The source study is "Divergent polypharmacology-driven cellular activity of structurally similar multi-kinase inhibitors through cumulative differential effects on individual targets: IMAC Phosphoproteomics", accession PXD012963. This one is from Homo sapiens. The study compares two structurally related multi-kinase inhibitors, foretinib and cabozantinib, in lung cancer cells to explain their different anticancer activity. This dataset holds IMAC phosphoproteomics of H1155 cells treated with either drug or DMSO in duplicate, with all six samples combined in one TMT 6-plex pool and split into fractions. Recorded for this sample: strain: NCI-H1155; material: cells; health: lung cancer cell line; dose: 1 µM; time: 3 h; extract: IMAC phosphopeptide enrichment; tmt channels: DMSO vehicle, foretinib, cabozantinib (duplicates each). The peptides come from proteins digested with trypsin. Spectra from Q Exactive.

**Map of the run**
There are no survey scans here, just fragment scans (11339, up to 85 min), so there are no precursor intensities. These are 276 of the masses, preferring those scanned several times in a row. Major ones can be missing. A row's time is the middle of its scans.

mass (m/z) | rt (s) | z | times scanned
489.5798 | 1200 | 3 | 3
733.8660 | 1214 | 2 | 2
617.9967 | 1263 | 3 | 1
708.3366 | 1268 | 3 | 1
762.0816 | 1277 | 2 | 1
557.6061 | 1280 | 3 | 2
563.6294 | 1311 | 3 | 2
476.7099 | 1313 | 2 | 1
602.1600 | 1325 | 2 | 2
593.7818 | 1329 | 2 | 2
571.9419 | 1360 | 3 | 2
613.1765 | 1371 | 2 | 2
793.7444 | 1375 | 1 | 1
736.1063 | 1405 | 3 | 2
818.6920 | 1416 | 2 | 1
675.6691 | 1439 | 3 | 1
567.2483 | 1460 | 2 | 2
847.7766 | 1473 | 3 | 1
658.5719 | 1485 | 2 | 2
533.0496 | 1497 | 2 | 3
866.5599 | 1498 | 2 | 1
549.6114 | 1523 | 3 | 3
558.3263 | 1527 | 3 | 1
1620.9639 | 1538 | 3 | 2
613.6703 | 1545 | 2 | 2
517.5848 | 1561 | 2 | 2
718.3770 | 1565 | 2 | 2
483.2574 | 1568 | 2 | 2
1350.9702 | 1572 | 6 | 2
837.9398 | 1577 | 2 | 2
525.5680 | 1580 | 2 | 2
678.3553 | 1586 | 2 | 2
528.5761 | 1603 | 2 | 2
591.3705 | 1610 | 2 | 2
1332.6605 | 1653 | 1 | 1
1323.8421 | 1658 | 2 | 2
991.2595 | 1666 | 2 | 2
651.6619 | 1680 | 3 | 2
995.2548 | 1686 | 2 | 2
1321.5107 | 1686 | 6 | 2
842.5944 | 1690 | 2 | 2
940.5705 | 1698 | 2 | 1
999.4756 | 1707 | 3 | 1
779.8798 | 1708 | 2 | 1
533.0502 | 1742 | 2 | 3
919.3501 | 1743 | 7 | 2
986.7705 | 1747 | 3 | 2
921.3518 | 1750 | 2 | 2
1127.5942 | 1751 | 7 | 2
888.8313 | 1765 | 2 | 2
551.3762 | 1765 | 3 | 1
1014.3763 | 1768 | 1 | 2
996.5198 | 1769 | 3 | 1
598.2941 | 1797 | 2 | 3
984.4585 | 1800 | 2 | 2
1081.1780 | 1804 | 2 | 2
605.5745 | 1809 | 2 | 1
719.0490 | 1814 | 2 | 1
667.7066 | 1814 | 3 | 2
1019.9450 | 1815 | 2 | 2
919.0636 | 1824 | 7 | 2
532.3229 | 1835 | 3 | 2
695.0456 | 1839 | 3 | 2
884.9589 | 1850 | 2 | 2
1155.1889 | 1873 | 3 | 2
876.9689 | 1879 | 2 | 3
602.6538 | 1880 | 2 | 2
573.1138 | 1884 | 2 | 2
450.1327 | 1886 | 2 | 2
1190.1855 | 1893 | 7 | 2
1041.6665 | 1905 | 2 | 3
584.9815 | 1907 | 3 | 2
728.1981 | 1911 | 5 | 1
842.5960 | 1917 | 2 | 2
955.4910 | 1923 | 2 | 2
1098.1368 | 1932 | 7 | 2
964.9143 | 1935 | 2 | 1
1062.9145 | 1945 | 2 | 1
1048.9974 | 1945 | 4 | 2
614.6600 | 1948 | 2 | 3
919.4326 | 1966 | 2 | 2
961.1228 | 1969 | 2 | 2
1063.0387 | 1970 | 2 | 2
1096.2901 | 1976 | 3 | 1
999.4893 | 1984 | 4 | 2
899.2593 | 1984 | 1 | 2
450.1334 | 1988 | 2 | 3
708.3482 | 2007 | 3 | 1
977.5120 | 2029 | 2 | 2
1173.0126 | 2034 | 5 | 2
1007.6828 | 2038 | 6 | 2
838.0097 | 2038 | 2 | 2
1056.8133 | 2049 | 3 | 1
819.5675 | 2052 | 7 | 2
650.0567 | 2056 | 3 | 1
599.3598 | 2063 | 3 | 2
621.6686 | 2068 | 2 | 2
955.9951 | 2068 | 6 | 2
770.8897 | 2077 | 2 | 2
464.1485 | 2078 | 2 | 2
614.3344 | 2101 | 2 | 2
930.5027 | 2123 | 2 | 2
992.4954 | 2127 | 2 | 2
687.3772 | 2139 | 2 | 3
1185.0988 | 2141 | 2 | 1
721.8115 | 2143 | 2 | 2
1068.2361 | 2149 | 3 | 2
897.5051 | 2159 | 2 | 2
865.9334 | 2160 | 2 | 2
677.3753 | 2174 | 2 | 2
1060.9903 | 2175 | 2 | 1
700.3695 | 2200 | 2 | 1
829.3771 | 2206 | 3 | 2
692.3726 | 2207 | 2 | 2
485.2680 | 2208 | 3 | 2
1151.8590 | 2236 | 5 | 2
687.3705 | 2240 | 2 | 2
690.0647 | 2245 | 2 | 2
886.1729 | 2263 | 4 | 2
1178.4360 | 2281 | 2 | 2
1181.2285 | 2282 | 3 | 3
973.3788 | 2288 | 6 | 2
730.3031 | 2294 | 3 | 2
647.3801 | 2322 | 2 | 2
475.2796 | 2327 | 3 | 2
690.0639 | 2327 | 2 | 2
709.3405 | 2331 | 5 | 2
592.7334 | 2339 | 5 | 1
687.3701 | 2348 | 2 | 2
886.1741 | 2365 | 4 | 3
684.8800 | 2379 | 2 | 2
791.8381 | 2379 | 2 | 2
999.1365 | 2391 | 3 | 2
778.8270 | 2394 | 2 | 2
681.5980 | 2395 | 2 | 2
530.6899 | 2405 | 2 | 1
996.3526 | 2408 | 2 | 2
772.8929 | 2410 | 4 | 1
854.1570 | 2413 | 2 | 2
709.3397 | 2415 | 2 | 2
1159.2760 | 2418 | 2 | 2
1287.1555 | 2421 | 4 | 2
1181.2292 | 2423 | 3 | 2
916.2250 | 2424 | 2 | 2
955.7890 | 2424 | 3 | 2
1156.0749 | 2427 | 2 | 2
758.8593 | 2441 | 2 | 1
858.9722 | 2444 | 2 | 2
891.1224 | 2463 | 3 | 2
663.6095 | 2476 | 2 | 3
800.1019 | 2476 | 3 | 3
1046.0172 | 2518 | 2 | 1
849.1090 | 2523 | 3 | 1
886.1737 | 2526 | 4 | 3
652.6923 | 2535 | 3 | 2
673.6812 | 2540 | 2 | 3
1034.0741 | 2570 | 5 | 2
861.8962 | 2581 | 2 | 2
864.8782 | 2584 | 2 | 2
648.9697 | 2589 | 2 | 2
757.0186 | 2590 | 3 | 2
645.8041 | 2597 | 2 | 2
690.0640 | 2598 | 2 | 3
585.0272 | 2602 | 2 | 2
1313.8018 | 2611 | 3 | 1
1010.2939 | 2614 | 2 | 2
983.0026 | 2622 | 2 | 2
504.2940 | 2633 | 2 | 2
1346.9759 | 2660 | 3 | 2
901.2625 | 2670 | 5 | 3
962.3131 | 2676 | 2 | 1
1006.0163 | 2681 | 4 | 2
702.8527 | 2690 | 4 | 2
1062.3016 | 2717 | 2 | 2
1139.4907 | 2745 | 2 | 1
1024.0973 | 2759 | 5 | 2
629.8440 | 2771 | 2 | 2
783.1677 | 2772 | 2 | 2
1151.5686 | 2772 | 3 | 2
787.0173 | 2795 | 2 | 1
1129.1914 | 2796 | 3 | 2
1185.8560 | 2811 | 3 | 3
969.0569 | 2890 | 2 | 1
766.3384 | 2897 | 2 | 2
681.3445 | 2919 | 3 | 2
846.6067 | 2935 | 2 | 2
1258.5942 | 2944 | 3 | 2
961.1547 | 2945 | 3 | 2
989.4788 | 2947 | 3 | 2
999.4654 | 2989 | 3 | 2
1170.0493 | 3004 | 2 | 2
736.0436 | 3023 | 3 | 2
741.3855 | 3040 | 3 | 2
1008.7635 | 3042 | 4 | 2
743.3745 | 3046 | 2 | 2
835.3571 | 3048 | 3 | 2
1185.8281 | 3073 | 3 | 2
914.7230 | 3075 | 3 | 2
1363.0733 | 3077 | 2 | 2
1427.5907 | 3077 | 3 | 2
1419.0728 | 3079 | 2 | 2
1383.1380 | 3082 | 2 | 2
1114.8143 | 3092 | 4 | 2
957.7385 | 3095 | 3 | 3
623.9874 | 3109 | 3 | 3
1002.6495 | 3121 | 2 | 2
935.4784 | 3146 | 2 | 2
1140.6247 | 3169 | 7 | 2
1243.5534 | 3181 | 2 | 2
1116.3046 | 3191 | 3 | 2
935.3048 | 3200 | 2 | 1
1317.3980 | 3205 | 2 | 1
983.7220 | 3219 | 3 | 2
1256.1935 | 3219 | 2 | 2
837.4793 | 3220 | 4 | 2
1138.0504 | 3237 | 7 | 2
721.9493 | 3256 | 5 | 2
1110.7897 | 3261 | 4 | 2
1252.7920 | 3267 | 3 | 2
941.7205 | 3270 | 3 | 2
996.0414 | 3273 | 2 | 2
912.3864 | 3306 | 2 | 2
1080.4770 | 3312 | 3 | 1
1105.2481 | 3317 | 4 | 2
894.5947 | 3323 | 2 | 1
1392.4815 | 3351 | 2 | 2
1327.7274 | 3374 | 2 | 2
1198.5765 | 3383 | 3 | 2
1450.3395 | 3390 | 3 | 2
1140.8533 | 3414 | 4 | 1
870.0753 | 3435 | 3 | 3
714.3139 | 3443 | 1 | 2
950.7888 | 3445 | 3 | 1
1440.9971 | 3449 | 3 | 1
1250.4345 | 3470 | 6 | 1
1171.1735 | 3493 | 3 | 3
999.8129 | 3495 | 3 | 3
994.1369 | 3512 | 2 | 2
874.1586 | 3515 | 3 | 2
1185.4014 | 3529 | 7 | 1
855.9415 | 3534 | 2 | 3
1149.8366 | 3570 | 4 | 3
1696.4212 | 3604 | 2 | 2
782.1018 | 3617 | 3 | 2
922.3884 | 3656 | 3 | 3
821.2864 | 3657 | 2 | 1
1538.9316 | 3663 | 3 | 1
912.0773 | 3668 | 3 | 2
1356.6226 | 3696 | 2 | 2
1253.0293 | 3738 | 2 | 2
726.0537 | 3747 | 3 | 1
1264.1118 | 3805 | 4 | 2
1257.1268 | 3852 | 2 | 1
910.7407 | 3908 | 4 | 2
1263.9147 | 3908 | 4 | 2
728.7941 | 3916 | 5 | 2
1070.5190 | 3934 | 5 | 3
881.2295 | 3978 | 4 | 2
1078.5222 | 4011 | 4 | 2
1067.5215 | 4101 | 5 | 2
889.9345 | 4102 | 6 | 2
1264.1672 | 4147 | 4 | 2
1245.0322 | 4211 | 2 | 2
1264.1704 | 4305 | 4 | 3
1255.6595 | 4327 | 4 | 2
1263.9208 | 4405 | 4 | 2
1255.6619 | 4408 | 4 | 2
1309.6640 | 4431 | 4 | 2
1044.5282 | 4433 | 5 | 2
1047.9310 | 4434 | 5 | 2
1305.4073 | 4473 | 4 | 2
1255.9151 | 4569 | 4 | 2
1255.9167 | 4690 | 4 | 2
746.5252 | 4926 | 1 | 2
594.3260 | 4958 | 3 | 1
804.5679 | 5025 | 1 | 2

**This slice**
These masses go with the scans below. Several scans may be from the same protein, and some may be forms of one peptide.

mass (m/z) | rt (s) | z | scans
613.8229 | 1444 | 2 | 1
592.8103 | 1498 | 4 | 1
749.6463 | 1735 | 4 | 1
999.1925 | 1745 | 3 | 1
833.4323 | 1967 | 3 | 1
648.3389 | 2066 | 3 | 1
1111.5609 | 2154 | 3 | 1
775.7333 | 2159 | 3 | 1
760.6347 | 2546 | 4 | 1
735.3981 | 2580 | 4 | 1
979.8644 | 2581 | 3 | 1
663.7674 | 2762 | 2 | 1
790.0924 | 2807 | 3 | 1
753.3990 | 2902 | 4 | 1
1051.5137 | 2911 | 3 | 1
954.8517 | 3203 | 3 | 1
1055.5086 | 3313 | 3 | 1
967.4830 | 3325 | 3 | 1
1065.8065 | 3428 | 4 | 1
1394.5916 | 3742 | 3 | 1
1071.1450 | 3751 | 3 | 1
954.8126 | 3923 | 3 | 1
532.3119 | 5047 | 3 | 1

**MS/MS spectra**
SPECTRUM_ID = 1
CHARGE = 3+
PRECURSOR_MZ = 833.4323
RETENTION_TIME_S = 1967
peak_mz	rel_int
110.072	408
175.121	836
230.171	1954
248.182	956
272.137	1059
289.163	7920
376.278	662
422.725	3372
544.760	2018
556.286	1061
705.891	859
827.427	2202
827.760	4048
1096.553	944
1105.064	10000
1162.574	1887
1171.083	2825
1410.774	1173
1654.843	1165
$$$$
Hits: {"[TMT6plex]-FK[TMT6plex]VGEEFDEDNRGLDNR": "90%"}
From: Retinoid-binding protein 7 (RBP7, Q96R05)
Labelled peaks:
175.12  y1
230.17  tag ion
272.14  y2-NH3
289.16  y2
422.73  y7 2+
544.76  y9 2+
556.29  y5-H2O
705.89  b8 2+
827.43  parent-H2O 3+
827.76  parent-NH3 3+
1096.55  b15-H2O 2+
1410.77  b8
1654.84  b10

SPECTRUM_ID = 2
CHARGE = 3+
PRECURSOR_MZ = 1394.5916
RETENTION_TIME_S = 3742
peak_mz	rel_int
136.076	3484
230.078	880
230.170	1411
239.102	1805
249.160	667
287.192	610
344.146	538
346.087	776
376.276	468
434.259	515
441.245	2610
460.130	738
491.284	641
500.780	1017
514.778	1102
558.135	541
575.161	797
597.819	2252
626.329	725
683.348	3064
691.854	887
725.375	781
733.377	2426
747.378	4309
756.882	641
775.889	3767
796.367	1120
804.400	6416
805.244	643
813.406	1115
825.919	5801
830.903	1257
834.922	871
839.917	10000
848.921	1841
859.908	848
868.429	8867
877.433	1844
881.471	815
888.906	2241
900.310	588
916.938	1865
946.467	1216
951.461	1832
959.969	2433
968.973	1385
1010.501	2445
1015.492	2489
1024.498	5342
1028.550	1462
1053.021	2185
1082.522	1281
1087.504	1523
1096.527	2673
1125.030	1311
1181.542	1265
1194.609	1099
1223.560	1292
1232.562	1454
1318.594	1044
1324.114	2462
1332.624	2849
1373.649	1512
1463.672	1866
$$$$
Hits: {"[TMT6plex]-GFGSFRFPS[Phospho]GNQGGAGPSQGSGGGTGGSVYTEDNDDDLYG at M+1": "80%", "[TMT6plex]-GFGSFRFPS[Phospho]GNQGGAGPSQGSGGGTGGSVYTEDN[Deamidated]DDDLYG": "15%"}
From: Transitional endoplasmic reticulum ATPase (VCP, P55072)
Labelled peaks for the leading candidate:
136.08  immonium Y
230.08  DN internal
230.17  tag ion
239.10  y2
287.19  b1
344.15  DDL internal
346.09  DDD internal
434.26  b2
441.25  b6 2+
460.13  DNDD internal
491.28  b3
514.78  b7 2+
597.82  b9-H3PO4 2+
626.33  b10-H3PO4 2+
683.35  b11-H3PO4 2+
725.38  b5
747.38  b12-H3PO4 2+
775.89  b13-H3PO4 2+
796.37  b12 2+
804.40  b14-H3PO4 2+
839.92  b15-H3PO4 2+
868.43  b16-H3PO4 2+
888.91  b15 2+
1024.50  b19-H3PO4 2+
1028.55  b7
1053.02  b20-H3PO4 2+
1096.53  b21-H3PO4 2+
1125.03  b22-H3PO4 2+
1463.67  b11

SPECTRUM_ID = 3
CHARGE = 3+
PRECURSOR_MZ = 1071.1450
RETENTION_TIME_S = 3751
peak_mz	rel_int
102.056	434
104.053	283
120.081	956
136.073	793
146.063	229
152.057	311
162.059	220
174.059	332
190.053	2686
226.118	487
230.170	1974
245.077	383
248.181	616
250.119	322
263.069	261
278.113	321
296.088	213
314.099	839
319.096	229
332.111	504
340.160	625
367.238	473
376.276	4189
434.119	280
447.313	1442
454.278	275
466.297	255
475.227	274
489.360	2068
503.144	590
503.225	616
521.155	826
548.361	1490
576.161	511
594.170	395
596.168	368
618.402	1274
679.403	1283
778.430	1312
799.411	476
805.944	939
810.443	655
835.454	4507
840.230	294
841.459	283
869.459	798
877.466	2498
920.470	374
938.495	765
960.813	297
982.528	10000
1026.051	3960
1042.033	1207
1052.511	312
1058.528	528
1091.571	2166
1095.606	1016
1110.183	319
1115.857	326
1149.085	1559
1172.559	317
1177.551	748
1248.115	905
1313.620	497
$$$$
Hits: {"[+42.0106]-M[+15.9949]EDSMDMDM[+15.9949]SPLRPQNYLFGC[+58.0055]ELK[+229.1629]": "35%", "[+42.0106]-M[+15.9949]EDSMDM[+15.9949]DMSPLRPQNYLFGC[+58.0055]ELK[+229.1629]": "30%", "[+42.0106]-M[+15.9949]EDSM[+15.9949]DMDMSPLRPQNYLFGC[+58.0055]ELK[+229.1629]": "20%"}
From: Nucleophosmin (NPM1, P06748)
Labelled peaks for the leading candidate:
102.06  immonium E
104.05  immonium M
120.08  immonium F
162.06  a1
190.05  b1
230.17  tag ion
314.10  EDS-H2O internal
319.10  b2
332.11  EDS internal
340.16  PQN internal
376.28  y1
434.12  b3
454.28  SPLR internal
489.36  y2
503.14  b4-H2O
503.23  PQNY internal
521.16  b4
618.40  y3

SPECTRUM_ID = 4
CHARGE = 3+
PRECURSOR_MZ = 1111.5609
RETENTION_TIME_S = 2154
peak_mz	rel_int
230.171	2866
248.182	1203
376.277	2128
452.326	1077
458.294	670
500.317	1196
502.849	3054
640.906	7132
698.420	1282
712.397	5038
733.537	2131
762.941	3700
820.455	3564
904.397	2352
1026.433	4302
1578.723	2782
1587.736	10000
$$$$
Hits: {"[TMT6plex]-NRPDYVSEEEEDDEDFETAVK[TMT6plex]K[TMT6plex] at M+1": "90%"}
From: E3 SUMO-protein ligase RanBP2 (RANBP2, P49792)
Labelled peaks:
230.17  tag ion
376.28  y1
452.33  y4 2+
500.32  b2
502.85  y5 2+
640.91  y7 2+
698.42  y8 2+
712.40  b4
733.54  y2
762.94  y9 2+
820.46  y10 2+
904.40  b13 2+
1026.43  b15 2+

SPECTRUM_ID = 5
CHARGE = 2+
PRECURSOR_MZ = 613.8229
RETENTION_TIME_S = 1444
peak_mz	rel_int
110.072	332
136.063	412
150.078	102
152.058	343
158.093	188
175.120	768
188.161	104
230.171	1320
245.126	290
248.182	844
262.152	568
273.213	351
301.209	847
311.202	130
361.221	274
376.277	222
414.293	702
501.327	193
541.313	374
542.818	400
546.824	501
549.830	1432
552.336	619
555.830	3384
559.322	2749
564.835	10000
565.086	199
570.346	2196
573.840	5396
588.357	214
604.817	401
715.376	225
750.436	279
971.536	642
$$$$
Hits: {"[TMT6plex]-AISS[Phospho]PTVSR": "98%"}
From: Tubulin polymerization-promoting protein (TPPP, O94811)
Labelled peaks:
158.09  y1-NH3
175.12  y1
230.17  tag ion
245.13  y2-NH3
262.15  y2
273.21  a1
301.21  b1
361.22  y3
414.29  b2
501.33  b3
541.31  y5-H2O
559.32  y5
564.84  parent-H3PO4 2+
570.35  b4-H3PO4
604.82  parent-H2O 2+
715.38  y7-H3PO4

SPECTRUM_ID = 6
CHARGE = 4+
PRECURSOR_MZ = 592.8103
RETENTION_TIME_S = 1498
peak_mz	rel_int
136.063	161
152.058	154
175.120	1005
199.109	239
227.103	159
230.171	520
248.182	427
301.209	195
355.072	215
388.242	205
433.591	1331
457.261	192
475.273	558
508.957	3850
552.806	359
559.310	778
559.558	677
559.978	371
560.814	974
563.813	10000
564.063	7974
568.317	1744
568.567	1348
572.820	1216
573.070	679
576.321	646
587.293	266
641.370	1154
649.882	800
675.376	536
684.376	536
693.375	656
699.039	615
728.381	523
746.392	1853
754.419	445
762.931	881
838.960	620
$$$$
Hits: {"[TMT6plex]-ASSTST[Phospho]PEPTRK[TMT6plex]PWER": "60%", "[TMT6plex]-ASSTS[Phospho]TPEPTRK[TMT6plex]PWER": "40%"}
From: Protein enabled homolog (ENAH, Q8N8S7)
Labelled peaks for the leading candidate:
175.12  y1
230.17  tag ion
301.21  b1
388.24  b2
433.59  y8 3+
457.26  b3-H2O
475.27  b3
508.96  y10 3+
568.32  parent-H3PO4 4+
568.57  parent-H3PO4 4+ isotope
576.32  b4
587.29  y4
641.37  y8-NH3 2+
649.88  y8 2+
746.39  b6-H3PO4
754.42  y10-NH3 2+
762.93  y10 2+

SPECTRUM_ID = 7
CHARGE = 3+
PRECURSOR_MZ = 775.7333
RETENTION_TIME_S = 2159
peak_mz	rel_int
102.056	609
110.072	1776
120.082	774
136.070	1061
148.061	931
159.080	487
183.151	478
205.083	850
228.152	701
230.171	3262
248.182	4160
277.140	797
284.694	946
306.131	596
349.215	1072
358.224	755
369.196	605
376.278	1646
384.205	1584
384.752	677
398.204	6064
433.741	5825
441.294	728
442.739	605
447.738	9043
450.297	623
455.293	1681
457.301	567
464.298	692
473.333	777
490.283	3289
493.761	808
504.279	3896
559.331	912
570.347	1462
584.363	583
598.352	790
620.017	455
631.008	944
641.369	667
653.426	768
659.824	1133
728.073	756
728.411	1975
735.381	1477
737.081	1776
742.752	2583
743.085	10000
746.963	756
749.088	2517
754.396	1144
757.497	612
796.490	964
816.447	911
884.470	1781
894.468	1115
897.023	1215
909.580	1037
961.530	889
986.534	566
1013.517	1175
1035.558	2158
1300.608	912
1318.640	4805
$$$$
Hits: {"[TMT6plex]-RS[Phospho]LEVIPEK[TMT6plex]ANDETGE": "99%"}
From: Inactive phospholipase C-like protein 2 (PLCL2, Q9UPR0)
Labelled peaks:
102.06  immonium E
148.06  y1
205.08  y2
228.15  b2-H3PO4 2+
230.17  tag ion
277.14  b2 2+
284.69  b3-H3PO4 2+
306.13  y3
349.22  b4-H3PO4 2+
398.20  b4 2+
447.74  b5 2+
455.29  b2-H3PO4
504.28  b6 2+
584.36  PEK[TMT6plex] internal
659.82  y10 2+
746.96  b9-H3PO4 2+
796.49  b5-H3PO4
884.47  PEK[TMT6plex]AND internal
894.47  b5
897.02  b12-H3PO4 2+
909.58  b6-H3PO4
1318.64  y10

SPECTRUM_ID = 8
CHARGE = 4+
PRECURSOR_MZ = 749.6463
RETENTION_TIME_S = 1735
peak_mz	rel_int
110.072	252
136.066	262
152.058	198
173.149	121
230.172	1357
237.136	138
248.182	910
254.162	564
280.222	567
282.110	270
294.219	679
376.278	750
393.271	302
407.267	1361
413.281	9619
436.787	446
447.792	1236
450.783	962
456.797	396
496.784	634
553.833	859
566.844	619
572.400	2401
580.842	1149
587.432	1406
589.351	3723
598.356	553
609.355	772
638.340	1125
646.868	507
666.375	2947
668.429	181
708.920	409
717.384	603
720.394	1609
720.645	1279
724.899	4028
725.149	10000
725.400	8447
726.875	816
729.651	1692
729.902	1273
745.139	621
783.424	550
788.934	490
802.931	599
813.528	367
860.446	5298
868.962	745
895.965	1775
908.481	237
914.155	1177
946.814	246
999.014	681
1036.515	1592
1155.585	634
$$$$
Hits: {"[+229.1629]-K[+229.1629]PESPYGNLC[+58.0055]DAPDS[+79.9663]PRPVK[+229.1629]": "90%"}
From: A-kinase anchor protein 11 (AKAP11, Q9UKA4)
Labelled peaks:
230.17  tag ion
254.16  PR internal
294.22  b1 2+
376.28  y1
407.27  b3 2+
413.28  y5 2+
447.79  y6-H3PO4 2+
450.78  b4 2+
496.78  y6 2+
553.83  y8-H3PO4 2+
572.40  y3
580.84  b6 2+
587.43  b1
589.35  y9-H3PO4 2+
609.36  b7 2+
638.34  y9 2+
646.87  y10-H3PO4 2+
666.38  b8 2+
725.15  parent-H3PO4 4+
725.40  parent-H3PO4 4+ isotope
745.14  parent-H2O 4+
813.53  b3

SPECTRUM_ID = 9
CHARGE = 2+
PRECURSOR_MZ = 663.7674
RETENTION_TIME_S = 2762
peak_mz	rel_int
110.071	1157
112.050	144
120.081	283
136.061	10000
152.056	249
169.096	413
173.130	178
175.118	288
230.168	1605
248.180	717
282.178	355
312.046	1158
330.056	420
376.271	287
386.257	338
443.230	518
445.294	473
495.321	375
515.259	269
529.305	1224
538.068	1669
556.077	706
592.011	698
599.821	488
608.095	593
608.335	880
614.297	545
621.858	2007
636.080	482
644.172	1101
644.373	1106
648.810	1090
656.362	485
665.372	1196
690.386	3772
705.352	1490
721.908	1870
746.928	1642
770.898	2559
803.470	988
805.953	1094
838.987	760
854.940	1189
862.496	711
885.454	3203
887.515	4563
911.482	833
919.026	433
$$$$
Hits: no confident match

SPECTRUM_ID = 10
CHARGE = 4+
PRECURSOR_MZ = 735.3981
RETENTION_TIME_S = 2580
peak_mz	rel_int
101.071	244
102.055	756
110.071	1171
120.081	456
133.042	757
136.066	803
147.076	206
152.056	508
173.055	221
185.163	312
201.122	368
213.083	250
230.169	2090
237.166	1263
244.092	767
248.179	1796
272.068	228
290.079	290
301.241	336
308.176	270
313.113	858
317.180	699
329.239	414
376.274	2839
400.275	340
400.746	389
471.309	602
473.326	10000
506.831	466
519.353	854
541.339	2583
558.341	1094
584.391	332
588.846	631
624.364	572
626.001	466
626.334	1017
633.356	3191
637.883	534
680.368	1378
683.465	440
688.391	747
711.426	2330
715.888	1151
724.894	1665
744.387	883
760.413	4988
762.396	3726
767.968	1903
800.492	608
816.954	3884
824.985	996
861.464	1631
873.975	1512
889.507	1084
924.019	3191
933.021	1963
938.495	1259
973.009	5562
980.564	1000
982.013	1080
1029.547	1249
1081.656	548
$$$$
Hits: {"[+229.1629]-VAASPK[+229.1629]S[+79.9663]PTAALNESLVEC[+58.0055]PK[+229.1629] at M+1": "90%"}
From: Centrosomal protein of 55 kDa (CEP55, Q53EZ4)
Labelled peaks:
102.06  immonium E
201.12  SL internal
230.17  tag ion
237.17  y2 2+
244.09  NE internal
301.24  a1
329.24  b1
376.27  y1
400.28  b2
471.31  b3
473.33  y2
506.83  b6 2+
541.34  b7-H3PO4 2+
558.34  b4
680.37  b9-H2O 2+
711.43  b11-H3PO4 2+
715.89  b10-H2O 2+
724.89  b10 2+
760.41  b11 2+
767.97  b12-H3PO4 2+
816.95  b12 2+
824.99  b13-H3PO4 2+
873.98  b13 2+
889.51  b14-H3PO4 2+
933.02  b15-H3PO4 2+
938.50  b14 2+
973.01  b15-H2O 2+
982.01  b15 2+
1029.55  b16-H2O 2+

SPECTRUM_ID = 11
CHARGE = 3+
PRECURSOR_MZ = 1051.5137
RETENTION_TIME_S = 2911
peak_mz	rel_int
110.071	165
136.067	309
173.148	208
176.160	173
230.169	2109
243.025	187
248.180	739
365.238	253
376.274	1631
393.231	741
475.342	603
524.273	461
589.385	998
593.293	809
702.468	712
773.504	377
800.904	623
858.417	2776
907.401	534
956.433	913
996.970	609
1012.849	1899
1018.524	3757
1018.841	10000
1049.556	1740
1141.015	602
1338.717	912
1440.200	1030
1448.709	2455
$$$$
Hits: {"[TMT6plex]-YMS[Phospho]FTDK[TMT6plex]SAEDYNSSNALNVK[TMT6plex] at M+1": "95%"}
From: Serine/threonine-protein kinase PAK 1 (PAK1, Q13153)
Labelled peaks:
230.17  tag ion
365.24  a1
376.27  y1
393.23  b1
475.34  y2
524.27  b2
589.39  y3
593.29  b3-H3PO4
702.47  y4
773.50  y5
800.90  b10-H3PO4 2+
858.42  b11-H3PO4 2+
907.40  b11 2+
956.43  b6-H3PO4
996.97  b13-H3PO4 2+
1018.52  parent-H3PO4 3+
1049.56  y15 2+
1141.02  b16-H3PO4 2+
1338.72  y10

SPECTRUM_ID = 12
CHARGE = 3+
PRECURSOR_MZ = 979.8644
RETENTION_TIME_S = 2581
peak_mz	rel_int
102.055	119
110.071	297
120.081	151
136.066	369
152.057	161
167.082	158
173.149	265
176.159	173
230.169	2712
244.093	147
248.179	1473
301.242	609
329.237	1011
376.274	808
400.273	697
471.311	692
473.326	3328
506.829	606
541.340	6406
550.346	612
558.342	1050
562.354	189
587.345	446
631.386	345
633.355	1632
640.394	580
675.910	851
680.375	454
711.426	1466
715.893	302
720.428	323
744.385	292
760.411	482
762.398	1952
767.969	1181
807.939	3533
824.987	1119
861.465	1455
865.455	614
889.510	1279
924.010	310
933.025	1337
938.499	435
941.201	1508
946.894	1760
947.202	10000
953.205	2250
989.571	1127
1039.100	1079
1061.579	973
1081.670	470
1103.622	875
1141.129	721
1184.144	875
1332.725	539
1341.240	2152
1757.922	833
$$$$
Hits: {"[+229.1629]-VAASPK[+229.1629]S[+79.9663]PTAALNESLVEC[+58.0055]PK[+229.1629]": "85%"}
From: Centrosomal protein of 55 kDa (CEP55, Q53EZ4)
Labelled peaks:
102.06  immonium E
230.17  tag ion
244.09  NE internal
301.24  a1
329.24  b1
376.27  y1
400.27  b2
471.31  b3
473.33  y2
506.83  b6 2+
541.34  b7-H3PO4 2+
558.34  b4
640.39  b9-H3PO4 2+
675.91  b10-H3PO4 2+
680.38  b9-H2O 2+
711.43  b11-H3PO4 2+
715.89  b10-H2O 2+
760.41  b11 2+
767.97  b12-H3PO4 2+
824.99  b13-H3PO4 2+
889.51  b14-H3PO4 2+
933.03  b15-H3PO4 2+
938.50  b14 2+
947.20  parent-H3PO4 3+
989.57  b16-H3PO4 2+
1039.10  b17-H3PO4 2+
1081.67  b7-H3PO4
1103.62  b18-H3PO4 2+

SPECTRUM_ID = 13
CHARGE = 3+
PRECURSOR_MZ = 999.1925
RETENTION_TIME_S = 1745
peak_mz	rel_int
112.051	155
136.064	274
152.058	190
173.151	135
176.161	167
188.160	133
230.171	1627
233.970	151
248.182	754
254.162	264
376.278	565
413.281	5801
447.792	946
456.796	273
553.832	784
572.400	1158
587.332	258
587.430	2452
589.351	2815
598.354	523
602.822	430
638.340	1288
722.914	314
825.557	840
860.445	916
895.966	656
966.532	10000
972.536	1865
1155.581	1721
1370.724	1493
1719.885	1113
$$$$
The same neutral mass as scan 8, in a different charge state and at about the same time. Shared peaks include that scan's b1, y1, y3, y5 2+ and y9 2+.
Hits: {"[+229.1629]-K[+229.1629]PESPYGNLC[+58.0055]DAPDS[+79.9663]PRPVK[+229.1629]": "90%"}
From: A-kinase anchor protein 11 (AKAP11, Q9UKA4)
Labelled peaks:
230.17  tag ion
254.16  PR internal
376.28  y1
413.28  y5 2+
447.79  y6-H3PO4 2+
553.83  y8-H3PO4 2+
572.40  y3
587.43  b1
589.35  y9-H3PO4 2+
602.82  y8 2+
638.34  y9 2+
722.91  b9 2+
825.56  y5
966.53  parent-H3PO4 3+

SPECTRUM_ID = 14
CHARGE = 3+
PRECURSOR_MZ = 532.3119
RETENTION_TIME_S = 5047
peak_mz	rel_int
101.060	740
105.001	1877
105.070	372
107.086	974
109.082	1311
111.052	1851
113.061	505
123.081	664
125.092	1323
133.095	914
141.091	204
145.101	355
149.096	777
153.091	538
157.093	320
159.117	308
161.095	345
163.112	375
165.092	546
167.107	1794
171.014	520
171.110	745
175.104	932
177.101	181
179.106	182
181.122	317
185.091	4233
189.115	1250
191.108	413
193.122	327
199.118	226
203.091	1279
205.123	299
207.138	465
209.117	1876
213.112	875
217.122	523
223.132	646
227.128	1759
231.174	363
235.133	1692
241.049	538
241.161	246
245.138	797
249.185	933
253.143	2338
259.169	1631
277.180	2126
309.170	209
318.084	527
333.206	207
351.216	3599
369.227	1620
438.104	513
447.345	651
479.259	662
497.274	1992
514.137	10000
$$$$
Hits: {"[TMT6plex]-TNSLSRPGALPPR": "20%", "[TMT6plex]-LQRQSDARHVR": "15%"}
From: SH3 domain-containing kinase-binding protein 1 (SH3KBP1, Q96B97), if the peptide is right
Labelled peaks for the leading candidate:
277.18  y5 2+
351.22  y3-H2O
369.23  y3

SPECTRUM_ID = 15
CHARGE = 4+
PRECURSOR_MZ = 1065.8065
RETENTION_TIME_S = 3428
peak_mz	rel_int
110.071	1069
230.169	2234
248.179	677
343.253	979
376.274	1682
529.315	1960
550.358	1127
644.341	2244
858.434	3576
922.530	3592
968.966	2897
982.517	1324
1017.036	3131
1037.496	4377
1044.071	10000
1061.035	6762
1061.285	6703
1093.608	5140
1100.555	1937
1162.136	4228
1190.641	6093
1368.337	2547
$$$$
Hits: {"[+229.1629]-LADDVDLEQVANETHGHVGADLAALC[+58.0055]SEAALQAIRK[+229.1629]": "90%"}
From: Transitional endoplasmic reticulum ATPase (VCP, P55072)
Labelled peaks:
110.07  immonium H
230.17  tag ion
343.25  b1
376.27  y1
529.32  b3
550.36  y8 2+
644.34  b4
858.43  b6
968.97  b16 2+
1037.50  b17 2+
1061.29  parent-H2O 4+
1100.56  b8

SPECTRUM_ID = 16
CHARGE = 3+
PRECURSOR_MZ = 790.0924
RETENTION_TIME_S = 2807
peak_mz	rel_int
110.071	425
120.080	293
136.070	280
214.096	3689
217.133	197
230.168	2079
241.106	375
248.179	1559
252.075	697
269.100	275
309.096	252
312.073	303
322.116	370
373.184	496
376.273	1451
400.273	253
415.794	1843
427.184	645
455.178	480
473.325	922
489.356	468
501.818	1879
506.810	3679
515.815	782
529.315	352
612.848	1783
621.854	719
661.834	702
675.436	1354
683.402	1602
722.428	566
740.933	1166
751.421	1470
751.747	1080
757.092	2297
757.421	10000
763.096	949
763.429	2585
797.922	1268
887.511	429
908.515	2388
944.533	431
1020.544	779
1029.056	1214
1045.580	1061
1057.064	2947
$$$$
Hits: {"[TMT6plex]-GLEGK[TMT6plex]S[Phospho]PDTGPDWLK[TMT6plex] at M+1": "99%"}
From: Histone-lysine N-methyltransferase 2D (KMT2D, O14686)
Labelled peaks:
230.17  tag ion
376.27  y1
400.27  b2
489.36  y2
506.81  b6-H3PO4 2+
529.32  b3
612.85  b8-H3PO4 2+
661.83  b8 2+
675.44  y3
757.09  parent-H3PO4 3+
757.42  parent-H3PO4 3+ isotope
797.92  b12-H3PO4 2+
887.51  y5
944.53  y6
1045.58  y7

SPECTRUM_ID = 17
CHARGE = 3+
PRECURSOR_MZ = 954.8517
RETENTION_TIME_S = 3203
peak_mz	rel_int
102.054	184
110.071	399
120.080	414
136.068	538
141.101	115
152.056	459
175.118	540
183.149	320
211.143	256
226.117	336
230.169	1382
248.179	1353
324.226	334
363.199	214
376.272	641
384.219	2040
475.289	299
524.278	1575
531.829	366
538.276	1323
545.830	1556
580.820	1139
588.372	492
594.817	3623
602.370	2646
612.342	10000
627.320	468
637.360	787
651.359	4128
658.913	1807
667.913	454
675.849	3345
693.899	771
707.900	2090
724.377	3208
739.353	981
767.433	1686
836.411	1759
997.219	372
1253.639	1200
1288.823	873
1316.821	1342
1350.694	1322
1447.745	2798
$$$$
Hits: {"[TMT6plex]-SRQPS[Phospho]PLLLLPPPAGLTSDPGPSVR at M+1": "75%", "[TMT6plex]-S[Phospho]RQPSPLLLLPPPAGLTSDPGPSVR at M+1": "15%"}
From: Protein capicua homolog (CIC, Q96RK0)
Labelled peaks for the leading candidate:
175.12  y1
183.15  PL-CO internal
211.14  PL internal
226.12  QP internal
230.17  tag ion
324.23  PLL internal
363.20  PPPA internal
384.22  b5-H3PO4 2+
538.28  b7 2+
545.83  b8-H3PO4 2+
594.82  b8 2+
602.37  b9-H3PO4 2+
612.34  y6
627.32  y13 2+
651.36  b9 2+
658.91  b10-H3PO4 2+
675.85  y14 2+
707.90  b10 2+
724.38  y15 2+
767.43  b5-H3PO4
1253.64  y13
1316.82  b10-H3PO4
1350.69  y14
1447.75  y15

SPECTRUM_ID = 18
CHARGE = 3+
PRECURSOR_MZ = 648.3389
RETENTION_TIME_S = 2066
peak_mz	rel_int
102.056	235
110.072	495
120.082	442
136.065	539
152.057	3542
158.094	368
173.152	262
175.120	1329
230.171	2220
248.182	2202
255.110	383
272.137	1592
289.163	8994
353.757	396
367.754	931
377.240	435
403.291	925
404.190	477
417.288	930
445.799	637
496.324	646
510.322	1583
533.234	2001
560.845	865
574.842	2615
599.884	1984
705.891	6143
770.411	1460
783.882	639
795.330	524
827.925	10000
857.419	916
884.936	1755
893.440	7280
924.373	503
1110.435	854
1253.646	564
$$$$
Relative to scan 1, this peptide measures about 555.28 Da lighter. Recurring here: that scan's b8 2+, y1 and y2.
Hits: {"[TMT6plex]-FK[TMT6plex]VGEEFDEDNR": "99%"}
From: Retinoid-binding protein 7 (RBP7, Q96R05)
Labelled peaks:
102.06  immonium E
120.08  immonium F
158.09  y1-NH3
175.12  y1
230.17  tag ion
272.14  y2-NH3
289.16  y2
367.75  b2 2+
377.24  b1
404.19  y3
417.29  b3 2+
445.80  b4 2+
510.32  b5 2+
533.23  y4
574.84  b6 2+
705.89  b8 2+
770.41  b9 2+
783.88  y11 2+
795.33  y6
827.93  b10 2+
924.37  y7
1110.44  y9

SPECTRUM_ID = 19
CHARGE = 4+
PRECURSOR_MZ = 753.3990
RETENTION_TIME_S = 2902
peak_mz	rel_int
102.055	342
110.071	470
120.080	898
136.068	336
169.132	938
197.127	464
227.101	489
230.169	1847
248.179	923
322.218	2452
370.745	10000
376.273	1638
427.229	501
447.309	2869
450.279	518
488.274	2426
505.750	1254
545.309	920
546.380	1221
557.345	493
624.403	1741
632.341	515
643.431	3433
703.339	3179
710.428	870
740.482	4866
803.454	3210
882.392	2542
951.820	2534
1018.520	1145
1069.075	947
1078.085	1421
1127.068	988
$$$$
Hits: {"[TMT6plex]-VIDRFDEGEDGEGDFLVVGSIRK[TMT6plex]": "90%"}
From: Protein AATF (AATF, Q9NY61)
Labelled peaks:
102.06  immonium E
120.08  immonium F
230.17  tag ion
376.27  y1
488.27  b6 2+
557.35  b3
624.40  y9 2+
703.34  b10 2+
710.43  y11 2+
803.45  y13 2+
882.39  b14 2+
1018.52  y17 2+

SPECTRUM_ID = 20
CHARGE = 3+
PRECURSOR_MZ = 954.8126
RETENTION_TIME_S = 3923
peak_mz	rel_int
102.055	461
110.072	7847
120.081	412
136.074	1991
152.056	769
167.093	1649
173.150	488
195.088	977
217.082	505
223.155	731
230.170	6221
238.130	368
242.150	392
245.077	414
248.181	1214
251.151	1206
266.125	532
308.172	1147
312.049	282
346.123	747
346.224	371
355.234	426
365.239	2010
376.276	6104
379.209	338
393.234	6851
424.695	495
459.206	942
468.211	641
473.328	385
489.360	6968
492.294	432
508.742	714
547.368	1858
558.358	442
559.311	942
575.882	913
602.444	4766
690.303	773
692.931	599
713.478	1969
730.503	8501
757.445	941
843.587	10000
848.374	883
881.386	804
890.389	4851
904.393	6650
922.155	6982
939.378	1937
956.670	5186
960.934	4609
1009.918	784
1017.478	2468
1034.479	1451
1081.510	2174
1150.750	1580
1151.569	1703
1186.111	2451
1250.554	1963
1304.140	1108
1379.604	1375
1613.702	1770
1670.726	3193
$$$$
Hits: {"[+229.1629]-YPS[+79.9663]C[+58.0055]ESVTDEYAGHLIQILK[+229.1629]": "60%", "[+229.1629]-YPSC[+58.0055]ES[+79.9663]VTDEYAGHLIQILK[+229.1629]": "30%"}
From: A-kinase anchor protein 11 (AKAP11, Q9UKA4)
Labelled peaks for the leading candidate:
102.06  immonium E
110.07  immonium H
136.07  immonium Y
167.09  GH-CO internal
195.09  GH internal
217.08  ES internal
223.16  HL-CO internal
230.17  tag ion
242.15  IQ internal
245.08  DE internal
251.15  HL internal
266.13  AGH internal
308.17  GHL internal
346.12  TDE internal
355.23  LIQ internal
365.24  a1
376.28  y1
379.21  AGHL internal
393.23  b1
489.36  y2
492.29  HLIQ internal
547.37  y7 2+
559.31  b3-H3PO4
575.88  y8 2+
602.44  y3
692.93  y10 2+
713.48  y4-NH3
730.50  y4
757.45  y11 2+
843.59  y5
922.16  parent-H3PO4 3+
956.67  y6
1150.75  y8

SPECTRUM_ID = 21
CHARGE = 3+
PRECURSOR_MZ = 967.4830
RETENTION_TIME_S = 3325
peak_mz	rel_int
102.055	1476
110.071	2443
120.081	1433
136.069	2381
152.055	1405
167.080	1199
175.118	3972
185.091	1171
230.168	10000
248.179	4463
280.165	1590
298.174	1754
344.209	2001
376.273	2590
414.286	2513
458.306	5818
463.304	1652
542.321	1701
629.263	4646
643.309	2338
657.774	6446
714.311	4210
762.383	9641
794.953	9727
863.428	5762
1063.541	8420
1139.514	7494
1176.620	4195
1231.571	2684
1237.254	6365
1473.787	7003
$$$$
Hits: {"[TMT6plex]-RSS[Phospho]EASQSDGLPSLLSLTPAQQYR": "30%", "[TMT6plex]-RSSEAS[Phospho]QSDGLPSLLSLTPAQQYR": "25%", "[TMT6plex]-RS[Phospho]SEASQSDGLPSLLSLTPAQQYR": "20%", "[TMT6plex]-RSSEASQS[Phospho]DGLPSLLSLTPAQQYR": "15%"}
From: Transcriptional activator GLI3 (GLI3, P10071)
Labelled peaks for the leading candidate:
102.06  immonium E
167.08  PS-H2O internal
175.12  y1
185.09  PS internal
230.17  tag ion
280.17  LPS-H2O internal
298.17  LPS internal
542.32  b3-H3PO4
629.26  b9 2+
657.77  b10 2+
714.31  b11 2+
762.38  y6
863.43  y7
1063.54  y9
1176.62  y10
1473.79  y13

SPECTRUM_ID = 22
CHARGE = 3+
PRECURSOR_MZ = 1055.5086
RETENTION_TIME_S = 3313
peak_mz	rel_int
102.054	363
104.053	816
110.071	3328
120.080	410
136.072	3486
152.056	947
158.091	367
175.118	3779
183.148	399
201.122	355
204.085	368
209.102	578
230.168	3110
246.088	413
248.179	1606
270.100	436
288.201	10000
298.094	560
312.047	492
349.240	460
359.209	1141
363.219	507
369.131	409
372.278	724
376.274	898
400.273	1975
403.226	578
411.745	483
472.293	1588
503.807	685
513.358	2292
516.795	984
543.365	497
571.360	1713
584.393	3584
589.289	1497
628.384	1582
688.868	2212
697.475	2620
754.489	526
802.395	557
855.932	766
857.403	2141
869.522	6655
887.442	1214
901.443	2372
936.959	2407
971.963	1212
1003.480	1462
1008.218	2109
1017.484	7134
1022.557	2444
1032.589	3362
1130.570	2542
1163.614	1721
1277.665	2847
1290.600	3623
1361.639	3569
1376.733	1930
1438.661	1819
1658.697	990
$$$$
Hits: {"[+229.1629]-GLLALGDYMNVQC[+58.0055]HAC[+58.0055]IGGTNVGEDIR": "90%"}
From: Eukaryotic initiation factor 4A-III (EIF4A3, P38919)
Labelled peaks:
102.05  immonium E
104.05  immonium M
110.07  immonium H
136.07  immonium Y
158.09  y1-NH3
175.12  y1
209.10  HA internal
230.17  tag ion
246.09  MN internal
288.20  y2
372.28  a2
400.27  b2
403.23  y3
513.36  b3
584.39  b4
589.29  y5
697.48  b5
754.49  b6
802.40  y7
869.52  b7
1017.48  y10
1032.59  b8
1130.57  y11
1163.61  b9
1277.67  b10
1376.73  b11

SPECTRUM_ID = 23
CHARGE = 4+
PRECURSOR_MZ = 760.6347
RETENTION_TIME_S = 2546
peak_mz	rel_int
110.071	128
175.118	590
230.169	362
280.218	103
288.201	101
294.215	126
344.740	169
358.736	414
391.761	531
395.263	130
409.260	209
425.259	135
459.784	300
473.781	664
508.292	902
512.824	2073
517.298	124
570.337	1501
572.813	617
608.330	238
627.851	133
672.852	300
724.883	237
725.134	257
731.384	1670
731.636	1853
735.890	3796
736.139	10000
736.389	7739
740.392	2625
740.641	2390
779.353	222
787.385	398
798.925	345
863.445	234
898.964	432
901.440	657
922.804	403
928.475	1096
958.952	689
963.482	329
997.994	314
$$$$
Hits: {"[TMT6plex]-K[TMT6plex]ETES[Phospho]EAEDNLDDLEK[TMT6plex]HLR at M+1": "99%"}
From: Serine/arginine repetitive matrix protein 1 (SRRM1, Q8IYB3)
Labelled peaks:
110.07  immonium H
175.12  y1
230.17  tag ion
288.20  y2
294.22  b1 2+
358.74  b2 2+
391.76  y4 2+
409.26  b3 2+
425.26  y3
473.78  b4 2+
508.29  b5-H3PO4 2+
512.82  y6 2+
570.34  y7 2+
572.81  b6-H3PO4 2+
608.33  b7-H3PO4 2+
627.85  y8 2+
672.85  b8-H3PO4 2+
735.89  parent-H3PO4 4+
736.14  parent-H3PO4 4+ isotope
736.39  parent-H3PO4 4+ 2nd isotope
779.35  b9 2+
787.39  b10-H3PO4 2+
798.93  y11 2+
863.45  y12 2+
898.96  y13 2+
901.44  b12-H3PO4 2+
958.95  b13-H3PO4 2+
963.48  y14 2+
997.99  y15-H3PO4 2+

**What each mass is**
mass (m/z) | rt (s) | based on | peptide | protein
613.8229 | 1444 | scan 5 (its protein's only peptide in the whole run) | [TMT6plex]-AISS[Phospho]PTVSR | TPPP (rests on one peptide)
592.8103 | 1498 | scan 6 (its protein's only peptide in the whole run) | [TMT6plex]-ASSTST[Phospho]PEPTRK[TMT6plex]PWER (site uncertain) | ENAH (rests on one peptide)
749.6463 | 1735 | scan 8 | [+229.1629]-K[+229.1629]PESPYGNLC[+58.0055]DAPDS[+79.9663]PRPVK[+229.1629] | AKAP11
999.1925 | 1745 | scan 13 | [+229.1629]-K[+229.1629]PESPYGNLC[+58.0055]DAPDS[+79.9663]PRPVK[+229.1629] | AKAP11
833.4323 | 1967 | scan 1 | [TMT6plex]-FK[TMT6plex]VGEEFDEDNRGLDNR | RBP7
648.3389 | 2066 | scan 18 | [TMT6plex]-FK[TMT6plex]VGEEFDEDNR | RBP7
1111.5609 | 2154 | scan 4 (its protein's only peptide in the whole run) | [TMT6plex]-NRPDYVSEEEEDDEDFETAVK[TMT6plex]K[TMT6plex] at M+1 | RANBP2 (rests on one peptide)
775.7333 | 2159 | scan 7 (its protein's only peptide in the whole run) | [TMT6plex]-RS[Phospho]LEVIPEK[TMT6plex]ANDETGE | PLCL2 (rests on one peptide)
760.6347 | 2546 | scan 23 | [TMT6plex]-K[TMT6plex]ETES[Phospho]EAEDNLDDLEK[TMT6plex]HLR at M+1 | SRRM1
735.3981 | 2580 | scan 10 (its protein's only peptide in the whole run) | [+229.1629]-VAASPK[+229.1629]S[+79.9663]PTAALNESLVEC[+58.0055]PK[+229.1629] at M+1 | CEP55 (rests on one peptide)
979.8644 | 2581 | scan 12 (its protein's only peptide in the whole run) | [+229.1629]-VAASPK[+229.1629]S[+79.9663]PTAALNESLVEC[+58.0055]PK[+229.1629] | CEP55 (rests on one peptide)
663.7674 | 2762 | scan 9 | unassigned | -
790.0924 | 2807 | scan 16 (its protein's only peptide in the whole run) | [TMT6plex]-GLEGK[TMT6plex]S[Phospho]PDTGPDWLK[TMT6plex] at M+1 | KMT2D (rests on one peptide)
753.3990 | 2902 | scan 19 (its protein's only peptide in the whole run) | [TMT6plex]-VIDRFDEGEDGEGDFLVVGSIRK[TMT6plex] | AATF (rests on one peptide)
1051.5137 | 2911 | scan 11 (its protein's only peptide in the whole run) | [TMT6plex]-YMS[Phospho]FTDK[TMT6plex]SAEDYNSSNALNVK[TMT6plex] at M+1 | PAK1 (rests on one peptide)
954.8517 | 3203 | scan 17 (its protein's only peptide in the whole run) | [TMT6plex]-SRQPS[Phospho]PLLLLPPPAGLTSDPGPSVR at M+1 (site uncertain) | CIC (rests on one peptide)
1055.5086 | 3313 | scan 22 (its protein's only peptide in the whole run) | [+229.1629]-GLLALGDYMNVQC[+58.0055]HAC[+58.0055]IGGTNVGEDIR | EIF4A3 (rests on one peptide)
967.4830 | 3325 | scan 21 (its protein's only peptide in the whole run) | [TMT6plex]-RSS[Phospho]EASQSDGLPSLLSLTPAQQYR (site uncertain) | GLI3 (rests on one peptide)
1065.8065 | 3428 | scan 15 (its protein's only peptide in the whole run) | [+229.1629]-LADDVDLEQVANETHGHVGADLAALC[+58.0055]SEAALQAIRK[+229.1629] | VCP (rests on one peptide)
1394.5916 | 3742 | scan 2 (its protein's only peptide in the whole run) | [TMT6plex]-GFGSFRFPS[Phospho]GNQGGAGPSQGSGGGTGGSVYTEDNDDDLYG at M+1 (uncertain) | VCP (rests on one peptide)
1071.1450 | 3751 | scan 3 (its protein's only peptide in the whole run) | [+42.0106]-M[+15.9949]EDSMDMDM[+15.9949]SPLRPQNYLFGC[+58.0055]ELK[+229.1629] (site uncertain) | NPM1 (rests on one peptide)
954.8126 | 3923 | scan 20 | [+229.1629]-YPS[+79.9663]C[+58.0055]ESVTDEYAGHLIQILK[+229.1629] (site uncertain) | AKAP11
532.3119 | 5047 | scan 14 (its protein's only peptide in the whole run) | [TMT6plex]-TNSLSRPGALPPR (only a guess) | SH3KBP1, if the peptide is right (rests on one peptide)

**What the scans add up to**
- Scans 1 and 18: 2 peptides of Retinoid-binding protein 7 (RBP7, Q96R05). These scans cover residues 65-81 of its 134 residues.
- Scans 2 and 15: 2 peptides of Transitional endoplasmic reticulum ATPase (VCP, P55072). These scans cover residues 390-425 and 767-806 of its 806 residues.
- Scans 8, 13 and 20: 2 peptides of A-kinase anchor protein 11 (AKAP11, Q9UKA4). These scans cover residues 419-438 and 1335-1354 of its 1901 residues.